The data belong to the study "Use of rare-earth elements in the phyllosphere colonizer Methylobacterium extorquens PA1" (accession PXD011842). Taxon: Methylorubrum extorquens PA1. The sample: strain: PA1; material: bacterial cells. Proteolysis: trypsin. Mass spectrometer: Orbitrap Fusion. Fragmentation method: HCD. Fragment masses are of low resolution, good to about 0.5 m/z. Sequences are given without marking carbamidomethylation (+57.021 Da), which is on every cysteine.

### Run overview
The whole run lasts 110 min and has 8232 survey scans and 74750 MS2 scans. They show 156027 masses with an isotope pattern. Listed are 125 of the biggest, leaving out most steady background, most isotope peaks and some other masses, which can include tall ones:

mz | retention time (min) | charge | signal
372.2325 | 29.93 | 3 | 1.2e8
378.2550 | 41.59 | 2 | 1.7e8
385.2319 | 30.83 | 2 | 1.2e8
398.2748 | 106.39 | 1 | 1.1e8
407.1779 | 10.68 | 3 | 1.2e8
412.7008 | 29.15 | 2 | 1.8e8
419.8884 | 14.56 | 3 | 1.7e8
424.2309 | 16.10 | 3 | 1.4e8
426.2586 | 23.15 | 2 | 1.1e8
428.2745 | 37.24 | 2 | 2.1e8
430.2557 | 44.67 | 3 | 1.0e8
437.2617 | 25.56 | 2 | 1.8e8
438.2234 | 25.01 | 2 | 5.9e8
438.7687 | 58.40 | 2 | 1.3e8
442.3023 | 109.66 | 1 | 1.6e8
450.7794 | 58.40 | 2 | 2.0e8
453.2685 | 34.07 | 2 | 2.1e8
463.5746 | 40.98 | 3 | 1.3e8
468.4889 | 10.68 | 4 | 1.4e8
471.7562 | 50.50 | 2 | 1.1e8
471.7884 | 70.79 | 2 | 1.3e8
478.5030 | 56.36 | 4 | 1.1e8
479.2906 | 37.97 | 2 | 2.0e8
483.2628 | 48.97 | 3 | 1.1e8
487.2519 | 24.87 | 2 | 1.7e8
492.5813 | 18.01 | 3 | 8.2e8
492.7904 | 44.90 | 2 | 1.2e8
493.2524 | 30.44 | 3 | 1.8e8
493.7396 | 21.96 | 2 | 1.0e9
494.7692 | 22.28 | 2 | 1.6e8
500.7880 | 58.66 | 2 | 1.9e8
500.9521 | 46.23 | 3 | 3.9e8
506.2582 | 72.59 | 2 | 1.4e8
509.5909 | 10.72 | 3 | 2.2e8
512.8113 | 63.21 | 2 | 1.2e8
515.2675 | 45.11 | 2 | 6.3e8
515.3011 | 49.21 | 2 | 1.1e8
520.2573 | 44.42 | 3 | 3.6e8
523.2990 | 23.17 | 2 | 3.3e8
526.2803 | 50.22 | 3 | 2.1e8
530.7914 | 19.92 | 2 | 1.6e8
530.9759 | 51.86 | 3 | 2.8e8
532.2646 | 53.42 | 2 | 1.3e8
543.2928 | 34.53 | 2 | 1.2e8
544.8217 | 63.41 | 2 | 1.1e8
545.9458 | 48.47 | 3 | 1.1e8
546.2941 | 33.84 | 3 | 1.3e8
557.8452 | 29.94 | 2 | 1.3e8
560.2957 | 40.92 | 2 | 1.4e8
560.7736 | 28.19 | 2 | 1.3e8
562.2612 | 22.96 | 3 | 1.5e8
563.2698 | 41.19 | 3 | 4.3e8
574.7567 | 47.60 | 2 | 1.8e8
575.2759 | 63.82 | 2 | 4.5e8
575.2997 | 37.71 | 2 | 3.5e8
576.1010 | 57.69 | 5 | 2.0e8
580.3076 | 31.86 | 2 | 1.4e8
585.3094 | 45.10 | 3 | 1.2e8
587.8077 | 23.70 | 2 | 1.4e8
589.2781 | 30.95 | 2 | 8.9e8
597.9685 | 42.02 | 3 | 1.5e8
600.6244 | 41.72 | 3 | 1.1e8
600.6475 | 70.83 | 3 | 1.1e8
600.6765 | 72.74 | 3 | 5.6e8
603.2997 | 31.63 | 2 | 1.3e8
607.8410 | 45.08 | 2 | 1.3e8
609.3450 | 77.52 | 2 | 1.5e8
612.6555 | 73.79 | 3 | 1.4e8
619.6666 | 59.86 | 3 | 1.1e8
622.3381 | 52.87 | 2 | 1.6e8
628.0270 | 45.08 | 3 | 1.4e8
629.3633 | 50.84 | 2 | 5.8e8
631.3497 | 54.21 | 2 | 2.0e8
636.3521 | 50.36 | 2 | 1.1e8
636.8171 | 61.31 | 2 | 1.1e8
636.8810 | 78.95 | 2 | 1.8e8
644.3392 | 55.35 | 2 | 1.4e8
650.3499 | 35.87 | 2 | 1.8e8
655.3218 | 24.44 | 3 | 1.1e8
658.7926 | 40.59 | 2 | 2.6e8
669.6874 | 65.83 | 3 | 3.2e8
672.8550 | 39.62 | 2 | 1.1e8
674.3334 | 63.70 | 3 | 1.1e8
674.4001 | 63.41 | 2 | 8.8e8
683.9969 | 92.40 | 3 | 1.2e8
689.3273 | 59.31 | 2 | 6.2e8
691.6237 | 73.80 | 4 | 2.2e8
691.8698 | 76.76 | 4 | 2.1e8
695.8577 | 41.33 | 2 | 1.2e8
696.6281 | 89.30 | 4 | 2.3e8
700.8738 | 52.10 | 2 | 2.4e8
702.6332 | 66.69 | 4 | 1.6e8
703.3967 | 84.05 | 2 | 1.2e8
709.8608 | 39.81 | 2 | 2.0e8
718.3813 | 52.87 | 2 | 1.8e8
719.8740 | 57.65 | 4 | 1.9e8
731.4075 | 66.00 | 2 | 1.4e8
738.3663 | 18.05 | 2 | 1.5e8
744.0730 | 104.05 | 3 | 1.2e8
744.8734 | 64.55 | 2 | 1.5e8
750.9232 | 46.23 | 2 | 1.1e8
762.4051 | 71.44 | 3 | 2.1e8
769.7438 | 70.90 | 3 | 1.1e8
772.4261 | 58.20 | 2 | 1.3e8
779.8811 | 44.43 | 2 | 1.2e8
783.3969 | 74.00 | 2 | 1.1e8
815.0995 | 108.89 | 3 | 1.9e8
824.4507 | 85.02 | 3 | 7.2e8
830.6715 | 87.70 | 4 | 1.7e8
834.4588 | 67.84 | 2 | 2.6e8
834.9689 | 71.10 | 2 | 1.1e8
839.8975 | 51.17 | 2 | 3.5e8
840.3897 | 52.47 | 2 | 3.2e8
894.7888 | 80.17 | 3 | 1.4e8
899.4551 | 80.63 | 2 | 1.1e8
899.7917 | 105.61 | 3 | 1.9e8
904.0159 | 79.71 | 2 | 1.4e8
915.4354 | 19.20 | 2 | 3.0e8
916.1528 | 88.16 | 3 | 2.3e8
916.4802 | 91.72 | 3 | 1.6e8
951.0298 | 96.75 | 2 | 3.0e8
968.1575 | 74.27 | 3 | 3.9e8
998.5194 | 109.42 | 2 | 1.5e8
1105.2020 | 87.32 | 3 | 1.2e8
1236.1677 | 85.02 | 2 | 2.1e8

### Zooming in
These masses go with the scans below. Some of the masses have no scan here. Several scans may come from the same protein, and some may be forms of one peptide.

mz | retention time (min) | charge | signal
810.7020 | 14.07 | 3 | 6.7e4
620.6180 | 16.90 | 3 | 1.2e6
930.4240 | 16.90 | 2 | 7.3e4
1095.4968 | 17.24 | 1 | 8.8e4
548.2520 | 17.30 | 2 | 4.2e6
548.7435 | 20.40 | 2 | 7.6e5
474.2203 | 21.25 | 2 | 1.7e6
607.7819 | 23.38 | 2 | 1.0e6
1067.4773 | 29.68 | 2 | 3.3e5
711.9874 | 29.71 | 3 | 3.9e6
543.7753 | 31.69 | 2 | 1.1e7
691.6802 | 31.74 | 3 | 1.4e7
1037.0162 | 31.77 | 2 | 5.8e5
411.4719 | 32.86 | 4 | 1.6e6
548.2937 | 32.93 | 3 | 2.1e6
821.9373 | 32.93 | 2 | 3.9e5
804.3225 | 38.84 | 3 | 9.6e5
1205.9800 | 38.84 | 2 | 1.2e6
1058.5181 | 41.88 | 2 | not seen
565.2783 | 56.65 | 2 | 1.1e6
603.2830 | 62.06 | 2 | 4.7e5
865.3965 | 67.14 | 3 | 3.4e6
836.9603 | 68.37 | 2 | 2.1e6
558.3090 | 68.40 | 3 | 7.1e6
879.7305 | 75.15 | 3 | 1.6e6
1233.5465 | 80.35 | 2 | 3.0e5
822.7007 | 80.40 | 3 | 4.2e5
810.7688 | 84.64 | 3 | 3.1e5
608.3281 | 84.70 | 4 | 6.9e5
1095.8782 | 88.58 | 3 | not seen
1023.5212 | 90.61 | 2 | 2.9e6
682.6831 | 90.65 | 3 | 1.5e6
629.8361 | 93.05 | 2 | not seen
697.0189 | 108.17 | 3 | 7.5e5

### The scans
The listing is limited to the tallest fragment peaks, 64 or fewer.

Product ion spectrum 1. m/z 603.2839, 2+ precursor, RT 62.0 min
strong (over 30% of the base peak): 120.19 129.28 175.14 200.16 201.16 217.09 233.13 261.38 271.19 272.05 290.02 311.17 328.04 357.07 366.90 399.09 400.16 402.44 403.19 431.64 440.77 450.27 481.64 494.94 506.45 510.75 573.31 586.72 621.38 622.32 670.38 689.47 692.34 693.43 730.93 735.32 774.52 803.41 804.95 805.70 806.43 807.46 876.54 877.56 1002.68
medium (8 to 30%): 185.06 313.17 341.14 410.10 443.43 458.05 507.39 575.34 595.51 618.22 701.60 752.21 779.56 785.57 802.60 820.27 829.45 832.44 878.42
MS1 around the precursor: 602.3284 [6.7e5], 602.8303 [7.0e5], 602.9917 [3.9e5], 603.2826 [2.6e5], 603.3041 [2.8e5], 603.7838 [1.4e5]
Best hit: [+43.0058]-DMLNTADNIR (less likely, 35%)
Interpreted peaks:
803.41 → y7
689.47 → y6
175.14 → y1
402.44 → y3
290.02 → b2
785.57 → y7-18
618.22 → b5

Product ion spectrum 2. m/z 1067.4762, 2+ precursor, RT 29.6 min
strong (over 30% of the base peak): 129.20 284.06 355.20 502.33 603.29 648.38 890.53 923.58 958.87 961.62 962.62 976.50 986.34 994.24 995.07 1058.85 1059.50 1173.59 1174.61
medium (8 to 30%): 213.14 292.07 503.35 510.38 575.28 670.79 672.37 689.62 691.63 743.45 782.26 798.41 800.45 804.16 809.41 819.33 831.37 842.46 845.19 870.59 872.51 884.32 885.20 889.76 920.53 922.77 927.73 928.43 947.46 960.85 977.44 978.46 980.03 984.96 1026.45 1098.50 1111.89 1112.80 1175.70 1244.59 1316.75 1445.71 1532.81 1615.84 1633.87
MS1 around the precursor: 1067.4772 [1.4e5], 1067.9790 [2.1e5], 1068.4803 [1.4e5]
Best hit: YKGPEDEAAPEKTDTPDAAE (almost certain, 99%)
Interpreted peaks:
1058.85 → precursor-18^2
502.33 → y5
1173.59 → y11
994.24 → b19^2
961.62 → b9
1174.61 → y11 iso1
958.87 → b18^2
603.29 → y6
986.34 → y19^2
890.53 → b8
1615.84 → b15-17
672.37 → b6-18
503.35 → y5 iso1
292.07 → b2
872.51 → b8-18
947.46 → y9
845.19 → y16^2
1244.59 → y12
575.28 → b5
819.33 → y8 or b7

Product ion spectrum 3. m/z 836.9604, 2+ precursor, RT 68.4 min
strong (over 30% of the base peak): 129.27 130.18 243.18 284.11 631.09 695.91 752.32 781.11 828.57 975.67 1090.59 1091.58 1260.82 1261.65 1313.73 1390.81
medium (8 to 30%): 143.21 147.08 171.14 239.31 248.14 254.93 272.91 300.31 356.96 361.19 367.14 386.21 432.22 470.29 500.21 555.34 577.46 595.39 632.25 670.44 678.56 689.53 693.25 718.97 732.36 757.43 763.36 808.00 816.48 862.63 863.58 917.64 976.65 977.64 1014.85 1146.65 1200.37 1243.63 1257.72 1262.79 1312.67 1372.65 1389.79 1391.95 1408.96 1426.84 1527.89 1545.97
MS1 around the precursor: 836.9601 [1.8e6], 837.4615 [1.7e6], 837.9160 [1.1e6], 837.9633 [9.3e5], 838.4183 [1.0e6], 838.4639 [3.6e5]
Best hit: GLIEGIDLTERDLTK (almost certain, 99%)
Interpreted peaks:
752.32 → y13^2
1090.59 → y9
1091.58 → y9 iso1
631.09 → y11^2
975.67 → y8
1260.82 → y11
129.27 → y1-18
284.11 → b3
248.14 → y2
361.19 → y3
555.34 → a6
470.29 → b5
862.63 → y7
670.44 → a7
976.65 → y8 iso1
1312.67 → b12
171.14 → b2
1243.63 → y11-17
863.58 → y7 iso1
143.21 → a2
147.08 → y1
1389.79 → y12
1372.65 → y12-17

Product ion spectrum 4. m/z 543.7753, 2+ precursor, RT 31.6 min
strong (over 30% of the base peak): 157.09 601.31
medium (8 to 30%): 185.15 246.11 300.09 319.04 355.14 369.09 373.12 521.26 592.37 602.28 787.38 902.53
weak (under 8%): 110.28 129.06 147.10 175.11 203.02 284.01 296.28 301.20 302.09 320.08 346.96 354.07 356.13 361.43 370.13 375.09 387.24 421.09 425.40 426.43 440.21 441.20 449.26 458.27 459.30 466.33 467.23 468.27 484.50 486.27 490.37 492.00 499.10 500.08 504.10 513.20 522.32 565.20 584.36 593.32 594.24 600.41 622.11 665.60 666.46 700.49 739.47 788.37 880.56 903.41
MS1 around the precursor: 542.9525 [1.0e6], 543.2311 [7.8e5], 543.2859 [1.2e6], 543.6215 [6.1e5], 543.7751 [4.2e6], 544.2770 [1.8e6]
Best hit: ALDSVPEEAR (almost certain, 99%)
Interpreted peaks:
601.31 → y5
157.09 → a2
185.15 → b2
902.53 → y8
369.09 → b4-18
602.28 → y5 iso1
300.09 → b3
787.38 → y7
246.11 → y2
175.11 → y1
468.27 → b5-18
903.41 → y8 iso1
387.24 → b4
788.37 → y7 iso1
458.27 → a5
565.20 → b6-18
370.13 → b4-18 iso1
584.36 → y5-17

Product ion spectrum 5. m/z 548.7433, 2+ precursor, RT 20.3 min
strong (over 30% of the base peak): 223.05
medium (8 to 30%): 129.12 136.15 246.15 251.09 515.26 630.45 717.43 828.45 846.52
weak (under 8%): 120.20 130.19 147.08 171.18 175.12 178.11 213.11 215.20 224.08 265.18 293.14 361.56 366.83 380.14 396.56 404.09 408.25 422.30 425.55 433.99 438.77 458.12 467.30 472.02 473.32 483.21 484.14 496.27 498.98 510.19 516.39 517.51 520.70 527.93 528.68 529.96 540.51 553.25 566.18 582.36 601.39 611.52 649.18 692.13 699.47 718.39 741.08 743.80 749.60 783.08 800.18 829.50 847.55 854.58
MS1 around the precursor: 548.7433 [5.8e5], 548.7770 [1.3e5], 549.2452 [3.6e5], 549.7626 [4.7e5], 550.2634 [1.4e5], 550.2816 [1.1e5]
Best hit: SYESN[+0.9840]GPDVK (almost certain, 98%)
Interpreted peaks:
223.05 → a2
717.43 → y7
251.09 → b2
846.52 → y8
129.12 → y1-18
136.15 → Y immonium
246.15 → y2
515.26 → y5
828.45 → y8-18
630.45 → y6
847.55 → y8 iso1
458.12 → y4
829.50 → y8-18 iso1
147.08 → y1
582.36 → b5
380.14 → b3
467.30 → b4

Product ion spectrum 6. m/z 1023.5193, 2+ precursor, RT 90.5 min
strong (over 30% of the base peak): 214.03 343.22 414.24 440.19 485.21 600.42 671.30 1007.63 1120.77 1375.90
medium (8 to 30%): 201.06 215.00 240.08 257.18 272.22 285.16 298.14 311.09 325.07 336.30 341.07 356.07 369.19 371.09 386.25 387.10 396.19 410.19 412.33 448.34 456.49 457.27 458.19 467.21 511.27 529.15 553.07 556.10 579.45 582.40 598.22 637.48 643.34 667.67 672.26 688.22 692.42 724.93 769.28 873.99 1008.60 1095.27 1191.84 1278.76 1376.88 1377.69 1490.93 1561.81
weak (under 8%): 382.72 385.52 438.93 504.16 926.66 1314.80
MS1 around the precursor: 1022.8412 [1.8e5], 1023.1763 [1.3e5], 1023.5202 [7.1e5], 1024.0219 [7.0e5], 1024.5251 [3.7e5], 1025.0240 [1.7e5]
Best hit: AAAAEAADPSALPAFLMTATR (almost certain, 99%)
Interpreted peaks:
1375.90 → y13
1007.63 → y9
485.21 → b6
414.24 → b5
671.30 → b8
214.03 → b3
1120.77 → y10
1490.93 → y14
396.19 → b5-18
1376.88 → y13 iso1
285.16 → b4
556.10 → b7
457.27 → a6
692.42 → y6
257.18 → a4
1008.60 → y9 iso1
643.34 → a8
1191.84 → y11
1561.81 → y15
1278.76 → y12
448.34 → y4
467.21 → b6-18
579.45 → y5
672.26 → b8 iso1
386.25 → a5
926.66 → b11

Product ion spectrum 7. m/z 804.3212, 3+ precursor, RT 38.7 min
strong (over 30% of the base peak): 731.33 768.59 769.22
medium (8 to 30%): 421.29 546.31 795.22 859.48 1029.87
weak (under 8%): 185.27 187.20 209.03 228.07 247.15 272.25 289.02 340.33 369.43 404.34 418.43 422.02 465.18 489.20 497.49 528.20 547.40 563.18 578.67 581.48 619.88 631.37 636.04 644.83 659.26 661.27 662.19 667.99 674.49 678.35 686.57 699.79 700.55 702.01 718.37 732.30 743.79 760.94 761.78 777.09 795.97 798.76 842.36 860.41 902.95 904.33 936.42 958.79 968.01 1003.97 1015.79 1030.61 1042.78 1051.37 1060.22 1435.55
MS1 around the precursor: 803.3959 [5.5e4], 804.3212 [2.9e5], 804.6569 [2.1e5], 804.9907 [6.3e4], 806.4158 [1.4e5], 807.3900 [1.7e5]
Best hit: NGFDEDEEGDDETVQGQGAEGGR (almost certain, 99%)
Interpreted peaks:
731.33 → y8
859.48 → y9
546.31 → y6
421.29 → y9-18^2
418.43 → y4
732.30 → y8 iso1
936.42 → b8
674.49 → y7
489.20 → y5
547.40 → y6 iso1
678.35 → b6
777.09 → b14^2
563.18 → b5
272.25 → y3-17
1435.55 → b13-18
661.27 → b6-17

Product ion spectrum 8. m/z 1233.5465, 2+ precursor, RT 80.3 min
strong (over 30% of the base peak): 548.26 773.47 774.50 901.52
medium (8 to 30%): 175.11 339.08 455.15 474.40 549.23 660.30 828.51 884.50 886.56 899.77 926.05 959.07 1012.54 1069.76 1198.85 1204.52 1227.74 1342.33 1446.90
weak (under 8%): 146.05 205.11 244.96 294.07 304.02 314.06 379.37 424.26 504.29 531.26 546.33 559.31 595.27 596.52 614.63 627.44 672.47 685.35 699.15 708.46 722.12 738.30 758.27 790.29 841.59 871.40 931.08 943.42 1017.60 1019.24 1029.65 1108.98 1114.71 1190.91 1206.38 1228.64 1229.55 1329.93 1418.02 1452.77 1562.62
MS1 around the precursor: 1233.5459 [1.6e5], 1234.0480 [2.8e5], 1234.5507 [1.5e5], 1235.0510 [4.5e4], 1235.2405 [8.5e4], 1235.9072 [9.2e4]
Best hit: [-17.0265]-QGLGYGTDEYGDPTQQPQPFER (almost certain, 99%)
Interpreted peaks:
773.47 → y6
548.26 → y4
774.50 → y6 iso1
901.52 → y7
339.08 → b4
1227.74 → y10
886.56 → b9-18
474.40 → a5
175.11 → y1
884.50 → y7-17
549.23 → y4 iso1
1012.54 → y8-17
660.30 → b7
758.27 → b8-17
559.31 → b6
1562.62 → y13
1228.64 → y10 iso1
1029.65 → y8
304.02 → y2

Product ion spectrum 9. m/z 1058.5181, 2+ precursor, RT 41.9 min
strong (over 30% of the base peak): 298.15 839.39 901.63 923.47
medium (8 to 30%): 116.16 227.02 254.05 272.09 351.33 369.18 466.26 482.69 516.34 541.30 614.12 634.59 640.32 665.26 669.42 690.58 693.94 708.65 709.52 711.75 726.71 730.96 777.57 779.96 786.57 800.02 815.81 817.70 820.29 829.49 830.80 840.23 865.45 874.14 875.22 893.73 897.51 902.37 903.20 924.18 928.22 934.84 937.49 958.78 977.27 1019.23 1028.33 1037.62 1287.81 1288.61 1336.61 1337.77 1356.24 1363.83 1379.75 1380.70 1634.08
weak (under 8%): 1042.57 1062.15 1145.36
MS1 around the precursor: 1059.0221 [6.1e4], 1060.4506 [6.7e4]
Best hit: [+43.0058]-EAAPAPEAPSSAEEAPAPKPR (less likely, 25%); alternatively EAAPAPEAPSSAEEAPAPK[+43.0058]PR (less likely, 5%)
Interpreted peaks under the best match:
901.63 → y18^2
665.26 → y6
272.09 → y2
865.45 → y8
817.70 → y16^2
1337.77 → y13 iso1
1336.61 → y13
254.05 → y2-18

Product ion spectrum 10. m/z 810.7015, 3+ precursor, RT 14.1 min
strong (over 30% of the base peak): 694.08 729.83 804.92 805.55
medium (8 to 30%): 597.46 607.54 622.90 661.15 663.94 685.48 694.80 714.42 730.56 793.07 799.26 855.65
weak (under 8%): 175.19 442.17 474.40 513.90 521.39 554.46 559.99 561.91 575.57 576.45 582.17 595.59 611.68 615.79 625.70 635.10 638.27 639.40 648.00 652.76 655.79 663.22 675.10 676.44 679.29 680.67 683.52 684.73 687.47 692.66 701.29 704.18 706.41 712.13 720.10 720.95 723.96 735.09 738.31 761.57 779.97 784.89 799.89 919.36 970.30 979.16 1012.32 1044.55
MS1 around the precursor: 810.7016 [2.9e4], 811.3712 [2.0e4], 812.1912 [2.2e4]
Best hit: QDFGQQPQDGRENQGRDNQGR (highly likely, 90%)
Interpreted peaks:
729.83 → y19^3
804.92 → precursor-18^3
694.08 → y12^2 or b12^2
979.16 → b17^2
474.40 → y4
175.19 → y1

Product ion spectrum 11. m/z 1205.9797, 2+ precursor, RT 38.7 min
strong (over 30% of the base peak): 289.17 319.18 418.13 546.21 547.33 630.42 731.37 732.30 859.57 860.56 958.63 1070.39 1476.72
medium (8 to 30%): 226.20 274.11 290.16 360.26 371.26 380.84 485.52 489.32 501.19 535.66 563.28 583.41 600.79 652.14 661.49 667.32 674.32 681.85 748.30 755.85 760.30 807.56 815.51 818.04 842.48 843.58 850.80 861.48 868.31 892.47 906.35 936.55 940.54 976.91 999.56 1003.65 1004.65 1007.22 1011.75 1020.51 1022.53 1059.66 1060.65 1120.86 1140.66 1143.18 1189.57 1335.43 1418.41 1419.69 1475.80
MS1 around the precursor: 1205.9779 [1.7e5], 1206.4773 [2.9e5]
The same neutral mass as scan 7, at another charge and at about the same time. Shared peaks include that scan's b5, b8, y4, y5, y6, y7, y8 and y9.
Best hit: NGFDEDEEGDDETVQGQGAEGGR (almost certain, 99%)
Interpreted peaks:
731.37 → y8
859.57 → y9
546.21 → y6
289.17 → y3
958.63 → y10
860.56 → y9 iso1
732.30 → y8 iso1
418.13 → y4
319.18 → b3
547.33 → y6 iso1
807.56 → b7
842.48 → y9-17
936.55 → b8
1335.43 → b12-17
1059.66 → y11
1475.80 → y15
674.32 → y7
489.32 → y5
843.58 → y9-17 iso1
1418.41 → y14
1060.65 → y11 iso1
563.28 → b5
940.54 → y10-18

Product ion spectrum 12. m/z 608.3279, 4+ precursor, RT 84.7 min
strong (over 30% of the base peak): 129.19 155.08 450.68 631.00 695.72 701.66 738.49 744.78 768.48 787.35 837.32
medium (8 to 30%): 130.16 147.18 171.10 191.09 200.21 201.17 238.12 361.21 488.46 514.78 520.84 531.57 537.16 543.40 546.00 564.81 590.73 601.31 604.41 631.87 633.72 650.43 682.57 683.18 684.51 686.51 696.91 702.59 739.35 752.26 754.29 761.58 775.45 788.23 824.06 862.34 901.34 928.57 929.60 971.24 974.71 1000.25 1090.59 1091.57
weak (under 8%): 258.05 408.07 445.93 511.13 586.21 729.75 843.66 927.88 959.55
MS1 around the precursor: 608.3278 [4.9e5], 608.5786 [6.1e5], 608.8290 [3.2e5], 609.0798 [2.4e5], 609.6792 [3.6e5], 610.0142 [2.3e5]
Compared with scan 3, the neutral mass is about 757.38 Da heavier. The peaks in common include scan 3's y1, y3, y7, y9, y11^2 and y13^2. Shifted by that mass: that scan's b2 to 928.57 (b10 here).
Best hit: AGAEGPFKGLIEGIDLTERDLTK (almost certain, 99%)
Interpreted peaks:
701.66 → y19^3
768.48 → y21^3
695.72 → y12^2
129.19 → b2
631.00 → y11^2
837.32 → y15^2
787.35 → y22^3
744.78 → y20^3
901.34 → y16^2
488.46 → y8^2
752.26 → y13^2
928.57 → b10
546.00 → y9^2
601.31 → y16^3
200.21 → b3
682.57 → y18^3
929.60 → b10 iso1
761.58 → y6
650.43 → y17^3
862.34 → y7
361.21 → y3
1090.59 → y9
147.18 → y1
974.71 → y17^2
586.21 → b12^2

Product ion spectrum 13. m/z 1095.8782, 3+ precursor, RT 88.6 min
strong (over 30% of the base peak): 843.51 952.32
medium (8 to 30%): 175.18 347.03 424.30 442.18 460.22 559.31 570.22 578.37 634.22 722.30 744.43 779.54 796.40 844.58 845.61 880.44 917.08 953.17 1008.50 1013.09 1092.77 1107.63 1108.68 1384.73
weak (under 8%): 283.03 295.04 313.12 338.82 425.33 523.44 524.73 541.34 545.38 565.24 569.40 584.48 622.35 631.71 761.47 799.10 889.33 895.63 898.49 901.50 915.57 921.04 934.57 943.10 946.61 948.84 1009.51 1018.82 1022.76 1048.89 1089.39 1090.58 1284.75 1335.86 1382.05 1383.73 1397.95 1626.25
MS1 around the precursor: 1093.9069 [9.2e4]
Best hit: HQAMFEVPNTEVPN[+0.9840]GTVVQVVQTGYVIGDR (more likely than not, 70%); alternatively HQAMFEVPNTEVPNGTVVQ[+0.9840]VVQTGYVIGDR (less likely, 20%); alternatively HQAMFEVPNTEVPNGTVVQVVQ[+0.9840]TGYVIGDR (less likely, 5%)
Interpreted peaks under the best match:
952.32 → y18^2
843.51 → b7
844.58 → b7 iso1
744.43 → b6
442.18 → y4-18
347.03 → y3
1107.63 → y10
880.44 → y8
175.18 → y1
460.22 → y4
779.54 → y7
1008.50 → y9
578.37 → b10^2
1108.68 → y10 iso1
559.31 → y5
722.30 → y6
541.34 → y5-18
943.10 → y18-18^2
1383.73 → b12
1009.51 → y9 iso1
761.47 → y7-18
1284.75 → b11

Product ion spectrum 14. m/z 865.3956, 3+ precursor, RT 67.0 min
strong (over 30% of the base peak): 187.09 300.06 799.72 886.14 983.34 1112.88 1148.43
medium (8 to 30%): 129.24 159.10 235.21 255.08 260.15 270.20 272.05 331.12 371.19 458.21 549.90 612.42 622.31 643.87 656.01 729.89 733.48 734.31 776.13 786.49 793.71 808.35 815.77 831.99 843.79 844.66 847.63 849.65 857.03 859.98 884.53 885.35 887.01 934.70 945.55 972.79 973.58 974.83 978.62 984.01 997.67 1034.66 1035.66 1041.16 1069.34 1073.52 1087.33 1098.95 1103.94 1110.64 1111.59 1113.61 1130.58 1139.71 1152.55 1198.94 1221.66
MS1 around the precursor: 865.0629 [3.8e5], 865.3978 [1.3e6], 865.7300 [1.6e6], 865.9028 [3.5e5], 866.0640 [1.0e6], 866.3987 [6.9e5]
Best hit: DALASGDPVAAENYFQHGEHYFR (almost certain, 99%)
Interpreted peaks:
983.34 → y16^2
300.06 → b3
1112.88 → y19^2
187.09 → b2
1148.43 → y20^2
734.31 → y5-17
159.10 → a2
849.65 → y13^2
1069.34 → y18^2
1073.52 → y8
945.55 → y7
371.19 → b4
808.35 → y6
622.31 → y4
934.70 → y15^2
458.21 → b5

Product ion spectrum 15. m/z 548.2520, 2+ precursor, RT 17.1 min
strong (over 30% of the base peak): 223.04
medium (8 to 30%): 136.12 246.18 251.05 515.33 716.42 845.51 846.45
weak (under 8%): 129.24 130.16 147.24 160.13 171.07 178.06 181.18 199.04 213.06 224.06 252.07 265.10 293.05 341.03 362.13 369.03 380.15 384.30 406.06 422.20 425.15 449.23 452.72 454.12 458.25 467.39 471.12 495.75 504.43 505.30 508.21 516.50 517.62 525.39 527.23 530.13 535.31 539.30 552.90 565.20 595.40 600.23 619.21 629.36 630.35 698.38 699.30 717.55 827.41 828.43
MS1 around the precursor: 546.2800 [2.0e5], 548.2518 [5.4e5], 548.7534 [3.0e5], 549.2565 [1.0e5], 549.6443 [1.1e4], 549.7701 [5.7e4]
Against scan 5, the neutral mass is about 0.98 Da lighter. The peaks in common include that scan's b2, b3, y1, y2, y4 and y5.
Best hit: SYESNGPDVK (almost certain, 99%)
Interpreted peaks:
223.04 → a2
845.51 → y8
716.42 → y7
251.05 → b2
246.18 → y2
515.33 → y5
136.12 → Y immonium
846.45 → y8 iso1
147.24 → y1
629.36 → y6
827.41 → y8-18
717.55 → y7 iso1
458.25 → y4
130.16 → y1-17
380.15 → b3
129.24 → y1-18
516.50 → y5 iso1
539.30 → precursor-18^2
630.35 → y6 iso1

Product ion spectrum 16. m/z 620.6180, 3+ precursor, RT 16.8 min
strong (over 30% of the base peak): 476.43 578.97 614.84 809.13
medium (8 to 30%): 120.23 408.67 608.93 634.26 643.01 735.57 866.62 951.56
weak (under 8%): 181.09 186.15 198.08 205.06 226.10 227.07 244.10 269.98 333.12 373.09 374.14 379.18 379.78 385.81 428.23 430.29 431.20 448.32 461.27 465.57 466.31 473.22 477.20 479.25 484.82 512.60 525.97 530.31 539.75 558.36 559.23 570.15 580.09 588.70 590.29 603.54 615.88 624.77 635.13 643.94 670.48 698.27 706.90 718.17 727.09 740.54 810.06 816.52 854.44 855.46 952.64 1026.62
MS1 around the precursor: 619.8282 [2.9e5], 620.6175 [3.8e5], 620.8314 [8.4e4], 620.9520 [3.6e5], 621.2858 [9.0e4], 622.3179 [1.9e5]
Best hit: QDFGQQPQDGRENQGR (almost certain, 99%)
Interpreted peaks:
614.84 → precursor-18^3
578.97 → y10^2
809.13 → y14^2
735.57 → y13^2
408.67 → y7^2
643.01 → y11^2
634.26 → y11-17^2 or y11-18^2
120.23 → F immonium
866.62 → y15^2
530.31 → y9^2
226.10 → b2-18
706.90 → y12^2
374.14 → b3-17
448.32 → b4
431.20 → b4-17
244.10 → b2
559.23 → b5-17
816.52 → y7

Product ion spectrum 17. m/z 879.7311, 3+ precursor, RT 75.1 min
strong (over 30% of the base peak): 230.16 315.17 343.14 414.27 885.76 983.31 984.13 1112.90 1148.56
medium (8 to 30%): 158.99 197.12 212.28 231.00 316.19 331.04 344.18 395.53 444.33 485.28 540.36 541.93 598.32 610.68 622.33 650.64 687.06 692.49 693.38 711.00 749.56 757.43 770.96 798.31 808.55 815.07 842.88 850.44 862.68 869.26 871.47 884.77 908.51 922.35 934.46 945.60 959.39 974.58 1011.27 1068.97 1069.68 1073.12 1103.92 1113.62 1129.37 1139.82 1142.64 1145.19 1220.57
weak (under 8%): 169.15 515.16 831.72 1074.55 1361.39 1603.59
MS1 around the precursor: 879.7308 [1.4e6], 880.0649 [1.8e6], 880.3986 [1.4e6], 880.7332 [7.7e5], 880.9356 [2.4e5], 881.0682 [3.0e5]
Relative to scan 14, this peptide measures about 43.01 Da heavier. Recurring here: scan 14's y4, y6, y7, y15^2, y16^2, y18^2 and y19^2. Shifted by that mass: that scan's b2 to 230.16, b3 to 343.14, b4 to 414.27.
Best hit: [+43.0058]-DALASGDPVAAENYFQHGEHYFR (highly likely, 90%)
Interpreted peaks:
983.31 → y16^2
343.14 → b3
230.16 → b2
414.27 → b4
1112.90 → y19^2
315.17 → a3
622.33 → y4
808.55 → y6
158.99 → b1
884.77 → y14^2
692.49 → y10^2
749.56 → y11^2
1068.97 → y18^2
945.60 → y7
1220.57 → y9
869.26 → b9
485.28 → y3
212.28 → b2-18
934.46 → y15^2
540.36 → b6-18
922.35 → b10-18

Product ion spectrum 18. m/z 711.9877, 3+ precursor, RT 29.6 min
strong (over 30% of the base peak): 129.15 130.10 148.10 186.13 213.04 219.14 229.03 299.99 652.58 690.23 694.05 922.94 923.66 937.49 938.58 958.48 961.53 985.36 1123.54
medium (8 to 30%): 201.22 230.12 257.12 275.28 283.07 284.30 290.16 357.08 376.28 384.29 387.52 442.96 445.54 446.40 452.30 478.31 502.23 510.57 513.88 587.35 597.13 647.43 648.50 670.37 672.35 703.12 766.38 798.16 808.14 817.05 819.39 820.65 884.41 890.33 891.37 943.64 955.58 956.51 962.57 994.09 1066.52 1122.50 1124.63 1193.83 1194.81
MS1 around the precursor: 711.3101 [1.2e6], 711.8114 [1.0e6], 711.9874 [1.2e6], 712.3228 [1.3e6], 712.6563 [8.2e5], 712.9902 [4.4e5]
Same neutral mass as scan 2, at another charge and at about the same time. Recurring here: scan 2's b8, b9, b18^2, b19^2 and y5.
Best hit: YKGPEDEAAPEKTDTPDAAE (almost certain, 99%)
Interpreted peaks:
148.10 → y1
922.94 → b17^2
958.48 → b18^2
961.53 → b9
219.14 → y2
690.23 → b6
890.33 → b8
817.05 → b15^2
962.57 → b9 iso1
587.35 → y11^2
290.16 → y3
994.09 → b19^2
766.38 → b14^2
672.35 → b6-18
502.23 → y5
819.39 → y8 or b7
201.22 → y2-18
808.14 → b15-18^2

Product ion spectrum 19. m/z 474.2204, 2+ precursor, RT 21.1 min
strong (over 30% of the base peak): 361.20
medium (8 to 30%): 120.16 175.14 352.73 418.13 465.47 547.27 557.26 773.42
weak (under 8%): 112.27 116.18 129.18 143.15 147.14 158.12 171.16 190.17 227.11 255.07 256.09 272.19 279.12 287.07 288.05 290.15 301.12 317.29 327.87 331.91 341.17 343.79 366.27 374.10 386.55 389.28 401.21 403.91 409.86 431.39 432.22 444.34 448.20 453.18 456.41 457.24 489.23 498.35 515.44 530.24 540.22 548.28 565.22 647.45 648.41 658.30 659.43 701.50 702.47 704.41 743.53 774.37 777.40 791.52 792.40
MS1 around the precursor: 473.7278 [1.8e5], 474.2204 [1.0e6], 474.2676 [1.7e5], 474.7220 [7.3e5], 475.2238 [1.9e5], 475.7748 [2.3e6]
Best hit: [-17.0265]-QDFRQDR (highly likely, 90%)
Interpreted peaks:
361.20 → y5^2
175.14 → y1
773.42 → b6
120.16 → F immonium
465.47 → precursor-18^2
418.13 → y3
557.26 → y4-17
530.24 → b4
774.37 → b6 iso1
290.15 → y2
401.21 → y3-17
272.19 → y2-18
158.12 → y1-17
374.10 → b3
658.30 → b5

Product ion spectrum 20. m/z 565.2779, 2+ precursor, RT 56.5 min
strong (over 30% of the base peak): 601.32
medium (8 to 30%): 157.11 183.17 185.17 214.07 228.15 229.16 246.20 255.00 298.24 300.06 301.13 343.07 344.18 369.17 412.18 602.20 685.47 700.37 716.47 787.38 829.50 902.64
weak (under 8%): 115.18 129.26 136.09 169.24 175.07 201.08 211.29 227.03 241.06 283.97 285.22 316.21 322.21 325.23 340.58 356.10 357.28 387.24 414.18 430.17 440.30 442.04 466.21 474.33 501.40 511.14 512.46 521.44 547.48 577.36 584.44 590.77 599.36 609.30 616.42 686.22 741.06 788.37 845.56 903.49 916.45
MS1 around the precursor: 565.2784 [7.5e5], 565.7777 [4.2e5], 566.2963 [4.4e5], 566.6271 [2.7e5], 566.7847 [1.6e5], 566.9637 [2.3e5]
Relative to scan 4, the neutral mass is about 43.01 Da heavier. Recurring here: scan 4's y1, y2, y5 and y7. Moved by the same mass: that scan's b2 to 228.15, b3 to 343.07, b4 to 430.17.
Best hit: [+43.0058]-ALDSVPEEAR (highly likely, 85%)
Interpreted peaks:
601.32 → y5
412.18 → b4-18
787.38 → y7
602.20 → y5 iso1
228.15 → b2
700.37 → y6
246.20 → y2
343.07 → b3
157.11 → y1-18
175.07 → y1
430.17 → b4
788.37 → y7 iso1
325.23 → b3-18
115.18 → b1

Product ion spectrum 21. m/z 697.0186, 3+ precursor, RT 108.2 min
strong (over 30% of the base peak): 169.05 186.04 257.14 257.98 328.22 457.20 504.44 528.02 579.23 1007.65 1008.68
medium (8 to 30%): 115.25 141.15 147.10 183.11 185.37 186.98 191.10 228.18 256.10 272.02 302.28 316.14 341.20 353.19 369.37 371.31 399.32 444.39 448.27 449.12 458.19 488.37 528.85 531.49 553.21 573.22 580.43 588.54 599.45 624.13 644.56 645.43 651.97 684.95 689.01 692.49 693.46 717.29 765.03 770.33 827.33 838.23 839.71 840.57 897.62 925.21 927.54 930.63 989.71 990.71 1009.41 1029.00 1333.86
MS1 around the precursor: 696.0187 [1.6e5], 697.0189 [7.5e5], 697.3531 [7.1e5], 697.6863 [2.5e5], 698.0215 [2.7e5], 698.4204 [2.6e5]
Relative to scan 6, this peptide measures about 43.01 Da heavier. Shared peaks include scan 6's y4, y5, y6 and y9. Shifted by that mass: that scan's b3 to 257.14, b4 to 328.22, b5 to 457.20, b6 to 528.02, b7 to 599.45.
Best hit: [+43.0058]-AAAAEAADPSALPAFLMTATR (highly likely, 90%)
Interpreted peaks:
257.14 → b3
1007.65 → y9
457.20 → b5
186.04 → b2
328.22 → b4
504.44 → y9^2
528.02 → b6
579.23 → y5
839.71 → y7
458.19 → b5 iso1
692.49 → y6
115.25 → b1
599.45 → b7
693.46 → y6 iso1
580.43 → y5 iso1
448.27 → y4
840.57 → y7 iso1

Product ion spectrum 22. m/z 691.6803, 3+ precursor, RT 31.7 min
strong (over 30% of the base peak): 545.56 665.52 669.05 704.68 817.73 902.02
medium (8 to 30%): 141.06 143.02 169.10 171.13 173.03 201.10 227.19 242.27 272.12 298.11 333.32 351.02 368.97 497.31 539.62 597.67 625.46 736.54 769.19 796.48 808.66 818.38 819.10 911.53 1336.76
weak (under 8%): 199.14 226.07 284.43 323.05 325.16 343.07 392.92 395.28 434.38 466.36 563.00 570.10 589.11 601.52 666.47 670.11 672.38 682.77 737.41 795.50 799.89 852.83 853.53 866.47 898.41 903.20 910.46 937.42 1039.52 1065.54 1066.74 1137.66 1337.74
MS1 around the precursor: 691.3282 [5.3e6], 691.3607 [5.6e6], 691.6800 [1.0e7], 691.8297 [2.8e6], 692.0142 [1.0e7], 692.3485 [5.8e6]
Best hit: EAAPAPEAPSSAEEAPAPKPR (almost certain, 98%)
Interpreted peaks:
545.56 → y16^3
817.73 → y16^2
669.05 → y13^2
665.52 → y6
704.68 → y14^2 or b15^2
201.10 → b2
769.19 → y15^2
497.31 → y4
333.32 → y6^2
736.54 → y7
272.12 → y2 or b3
173.03 → a2
1336.76 → y13
1337.74 → y13 iso1
666.47 → y6 iso1
1065.54 → y10
852.83 → y17^2
937.42 → y19^2

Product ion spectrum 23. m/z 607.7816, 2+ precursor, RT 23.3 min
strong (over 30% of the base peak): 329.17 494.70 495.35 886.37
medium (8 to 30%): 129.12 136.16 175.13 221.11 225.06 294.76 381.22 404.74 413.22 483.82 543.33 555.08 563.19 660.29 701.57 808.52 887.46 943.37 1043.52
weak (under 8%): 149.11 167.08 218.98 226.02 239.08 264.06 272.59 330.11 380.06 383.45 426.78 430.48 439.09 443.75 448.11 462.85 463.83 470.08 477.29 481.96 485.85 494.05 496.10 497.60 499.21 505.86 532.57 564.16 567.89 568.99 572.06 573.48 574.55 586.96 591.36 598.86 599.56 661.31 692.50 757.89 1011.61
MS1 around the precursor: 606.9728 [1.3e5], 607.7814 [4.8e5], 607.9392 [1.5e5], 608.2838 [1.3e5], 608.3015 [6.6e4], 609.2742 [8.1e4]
Best hit: [-17.0265]-QDYPRQDGPR (almost certain, 99%)
Interpreted peaks:
494.70 → y8^2
329.17 → y3
886.37 → b7
887.46 → b7 iso1
175.13 → y1
136.16 → Y immonium
543.33 → y9-18^2
943.37 → b8
413.22 → y7^2
598.86 → precursor-18^2
470.08 → b4-17

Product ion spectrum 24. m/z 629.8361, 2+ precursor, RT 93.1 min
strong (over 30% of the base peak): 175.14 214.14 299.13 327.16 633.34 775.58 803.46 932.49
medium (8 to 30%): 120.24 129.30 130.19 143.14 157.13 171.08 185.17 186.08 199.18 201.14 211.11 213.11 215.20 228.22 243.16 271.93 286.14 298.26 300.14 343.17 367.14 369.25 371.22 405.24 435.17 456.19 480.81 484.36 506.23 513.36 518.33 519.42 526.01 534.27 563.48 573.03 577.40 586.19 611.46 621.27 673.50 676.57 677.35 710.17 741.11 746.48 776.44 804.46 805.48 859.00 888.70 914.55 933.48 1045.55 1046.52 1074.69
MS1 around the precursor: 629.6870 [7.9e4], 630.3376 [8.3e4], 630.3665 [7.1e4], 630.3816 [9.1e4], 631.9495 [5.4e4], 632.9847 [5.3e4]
Best hit: [+43.0058]-GLIEGIDLTER (highly likely, 90%)
Interpreted peaks:
214.14 → b2
803.46 → y7
932.49 → y8
327.16 → b3
633.34 → y5
175.14 → y1
299.13 → a3
518.33 → y4
804.46 → y7 iso1
405.24 → y3
513.36 → b5
456.19 → b4
933.48 → y8 iso1
519.42 → y4 iso1
1045.55 → y9
746.48 → y6
286.14 → y2-18
157.13 → y1-18

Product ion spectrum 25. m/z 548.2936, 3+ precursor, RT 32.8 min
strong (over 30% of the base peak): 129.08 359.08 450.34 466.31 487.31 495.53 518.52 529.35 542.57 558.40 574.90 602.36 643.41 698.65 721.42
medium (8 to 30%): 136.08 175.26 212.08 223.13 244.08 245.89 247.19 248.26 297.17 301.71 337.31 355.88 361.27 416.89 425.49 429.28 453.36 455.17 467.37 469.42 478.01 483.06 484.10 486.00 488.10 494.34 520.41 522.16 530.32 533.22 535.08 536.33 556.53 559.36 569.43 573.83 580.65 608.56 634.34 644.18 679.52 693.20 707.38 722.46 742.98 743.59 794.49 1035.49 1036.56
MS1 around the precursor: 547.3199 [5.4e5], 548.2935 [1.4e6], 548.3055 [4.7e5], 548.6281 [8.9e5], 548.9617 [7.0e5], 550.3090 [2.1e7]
Best hit: GTAQHIADKYAQLAR (almost certain, 99%)
Interpreted peaks:
558.40 → y5
542.57 → precursor-18^3
721.42 → y6
529.35 → y14^3
574.90 → y10^2
487.31 → y4
359.08 → y3
518.52 → y9^2
136.08 → Y immonium
1035.49 → y9
559.36 → y5 iso1
483.06 → y8^2
794.49 → b8
175.26 → y1
722.46 → y6 iso1
361.27 → y6^2
707.38 → y12^2
679.52 → b7
1036.56 → y9 iso1
212.08 → b3-18
425.49 → y7^2
742.98 → y13^2
469.42 → y4-18

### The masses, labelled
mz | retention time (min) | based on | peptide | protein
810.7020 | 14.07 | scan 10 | QDFGQQPQDGRENQGRDNQGR | DUF4167 domain-containing protein (A0AAX3WKI0)
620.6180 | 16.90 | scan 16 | QDFGQQPQDGRENQGR | DUF4167 domain-containing protein (A0AAX3WKI0)
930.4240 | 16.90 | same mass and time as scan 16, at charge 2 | QDFGQQPQDGRENQGR | DUF4167 domain-containing protein (A0AAX3WKI0)
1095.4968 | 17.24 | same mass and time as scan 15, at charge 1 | SYESNGPDVK | DUF4167 domain-containing protein (A0AAX3WKI0)
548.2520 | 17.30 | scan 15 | SYESNGPDVK | DUF4167 domain-containing protein (A0AAX3WKI0)
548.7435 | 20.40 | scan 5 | SYESN[+0.9840]GPDVK | DUF4167 domain-containing protein (A0AAX3WKI0)
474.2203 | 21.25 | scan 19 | [-17.0265]-QDFRQDR | DUF4167 domain-containing protein (A0AAX3WKI0)
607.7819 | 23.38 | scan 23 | [-17.0265]-QDYPRQDGPR | DUF4167 domain-containing protein (A0AAX3WKI0)
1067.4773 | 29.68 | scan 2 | YKGPEDEAAPEKTDTPDAAE | DUF4167 domain-containing protein (A0AAX3WKI0)
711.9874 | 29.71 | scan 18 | YKGPEDEAAPEKTDTPDAAE | DUF4167 domain-containing protein (A0AAX3WKI0)
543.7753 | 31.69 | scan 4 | ALDSVPEEAR | grpE
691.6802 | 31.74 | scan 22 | EAAPAPEAPSSAEEAPAPKPR | DUF4167 domain-containing protein (A0AAX3WKI0)
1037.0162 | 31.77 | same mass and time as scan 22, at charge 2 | EAAPAPEAPSSAEEAPAPKPR | DUF4167 domain-containing protein (A0AAX3WKI0)
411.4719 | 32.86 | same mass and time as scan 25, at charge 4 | GTAQHIADKYAQLAR | DUF4167 domain-containing protein (A0AAX3WKI0)
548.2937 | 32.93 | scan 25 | GTAQHIADKYAQLAR | DUF4167 domain-containing protein (A0AAX3WKI0)
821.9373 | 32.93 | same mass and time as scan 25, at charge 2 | GTAQHIADKYAQLAR | DUF4167 domain-containing protein (A0AAX3WKI0)
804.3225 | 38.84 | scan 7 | NGFDEDEEGDDETVQGQGAEGGR | DUF4167 domain-containing protein (A0AAX3WKI0)
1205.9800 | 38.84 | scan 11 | NGFDEDEEGDDETVQGQGAEGGR | DUF4167 domain-containing protein (A0AAX3WKI0)
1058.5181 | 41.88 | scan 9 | [+43.0058]-EAAPAPEAPSSAEEAPAPKPR (only a guess) | DUF4167 domain-containing protein (A0AAX3WKI0), if the peptide is right
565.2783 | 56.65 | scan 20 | [+43.0058]-ALDSVPEEAR | grpE
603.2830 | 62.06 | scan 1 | [+43.0058]-DMLNTADNIR (only a guess) | grpE, if the peptide is right
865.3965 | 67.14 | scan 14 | DALASGDPVAAENYFQHGEHYFR | DUF4167 domain-containing protein (A0AAX3WKI0)
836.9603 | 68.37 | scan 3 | GLIEGIDLTERDLTK | grpE
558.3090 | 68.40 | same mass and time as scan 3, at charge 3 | GLIEGIDLTERDLTK | grpE
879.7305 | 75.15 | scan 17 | [+43.0058]-DALASGDPVAAENYFQHGEHYFR | DUF4167 domain-containing protein (A0AAX3WKI0)
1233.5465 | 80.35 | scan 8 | [-17.0265]-QGLGYGTDEYGDPTQQPQPFER | DUF4167 domain-containing protein (A0AAX3WKI0)
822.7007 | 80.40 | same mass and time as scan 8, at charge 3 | [-17.0265]-QGLGYGTDEYGDPTQQPQPFER | DUF4167 domain-containing protein (A0AAX3WKI0)
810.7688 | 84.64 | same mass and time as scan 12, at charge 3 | AGAEGPFKGLIEGIDLTERDLTK | grpE
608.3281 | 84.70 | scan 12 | AGAEGPFKGLIEGIDLTERDLTK | grpE
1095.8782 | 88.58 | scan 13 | HQAMFEVPNTEVPN[+0.9840]GTVVQVVQTGYVIGDR (site uncertain) | grpE
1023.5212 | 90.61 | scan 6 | AAAAEAADPSALPAFLMTATR | DUF4167 domain-containing protein (A0AAX3WKI0)
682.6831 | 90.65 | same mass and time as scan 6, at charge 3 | AAAAEAADPSALPAFLMTATR | DUF4167 domain-containing protein (A0AAX3WKI0)
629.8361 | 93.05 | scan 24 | [+43.0058]-GLIEGIDLTER | grpE
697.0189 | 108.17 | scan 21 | [+43.0058]-AAAAEAADPSALPAFLMTATR | DUF4167 domain-containing protein (A0AAX3WKI0)

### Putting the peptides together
- Scans 2, 5, 6, 7, 8, 10, 11, 14, 15, 16, 17, 18, 19, 21, 22, 23 and 25: 12 peptides of DUF4167 domain-containing protein (KEC54_04780, A0AAX3WKI0, Methylorubrum extorquens). These scans cover residues 16-25, 28-65, 85-129, 181-187, 209-218, 231-251, 338-358, 379-399 and 405-424 of its 424 residues. Scan 9 may belong here too.
- Scans 3, 4, 12, 13, 20 and 24: 5 peptides of Protein GrpE (grpE, B7L041, Methylorubrum extorquens). These scans cover residues 92-124 and 146-175 of its 202 residues. Scan 1 may belong here too.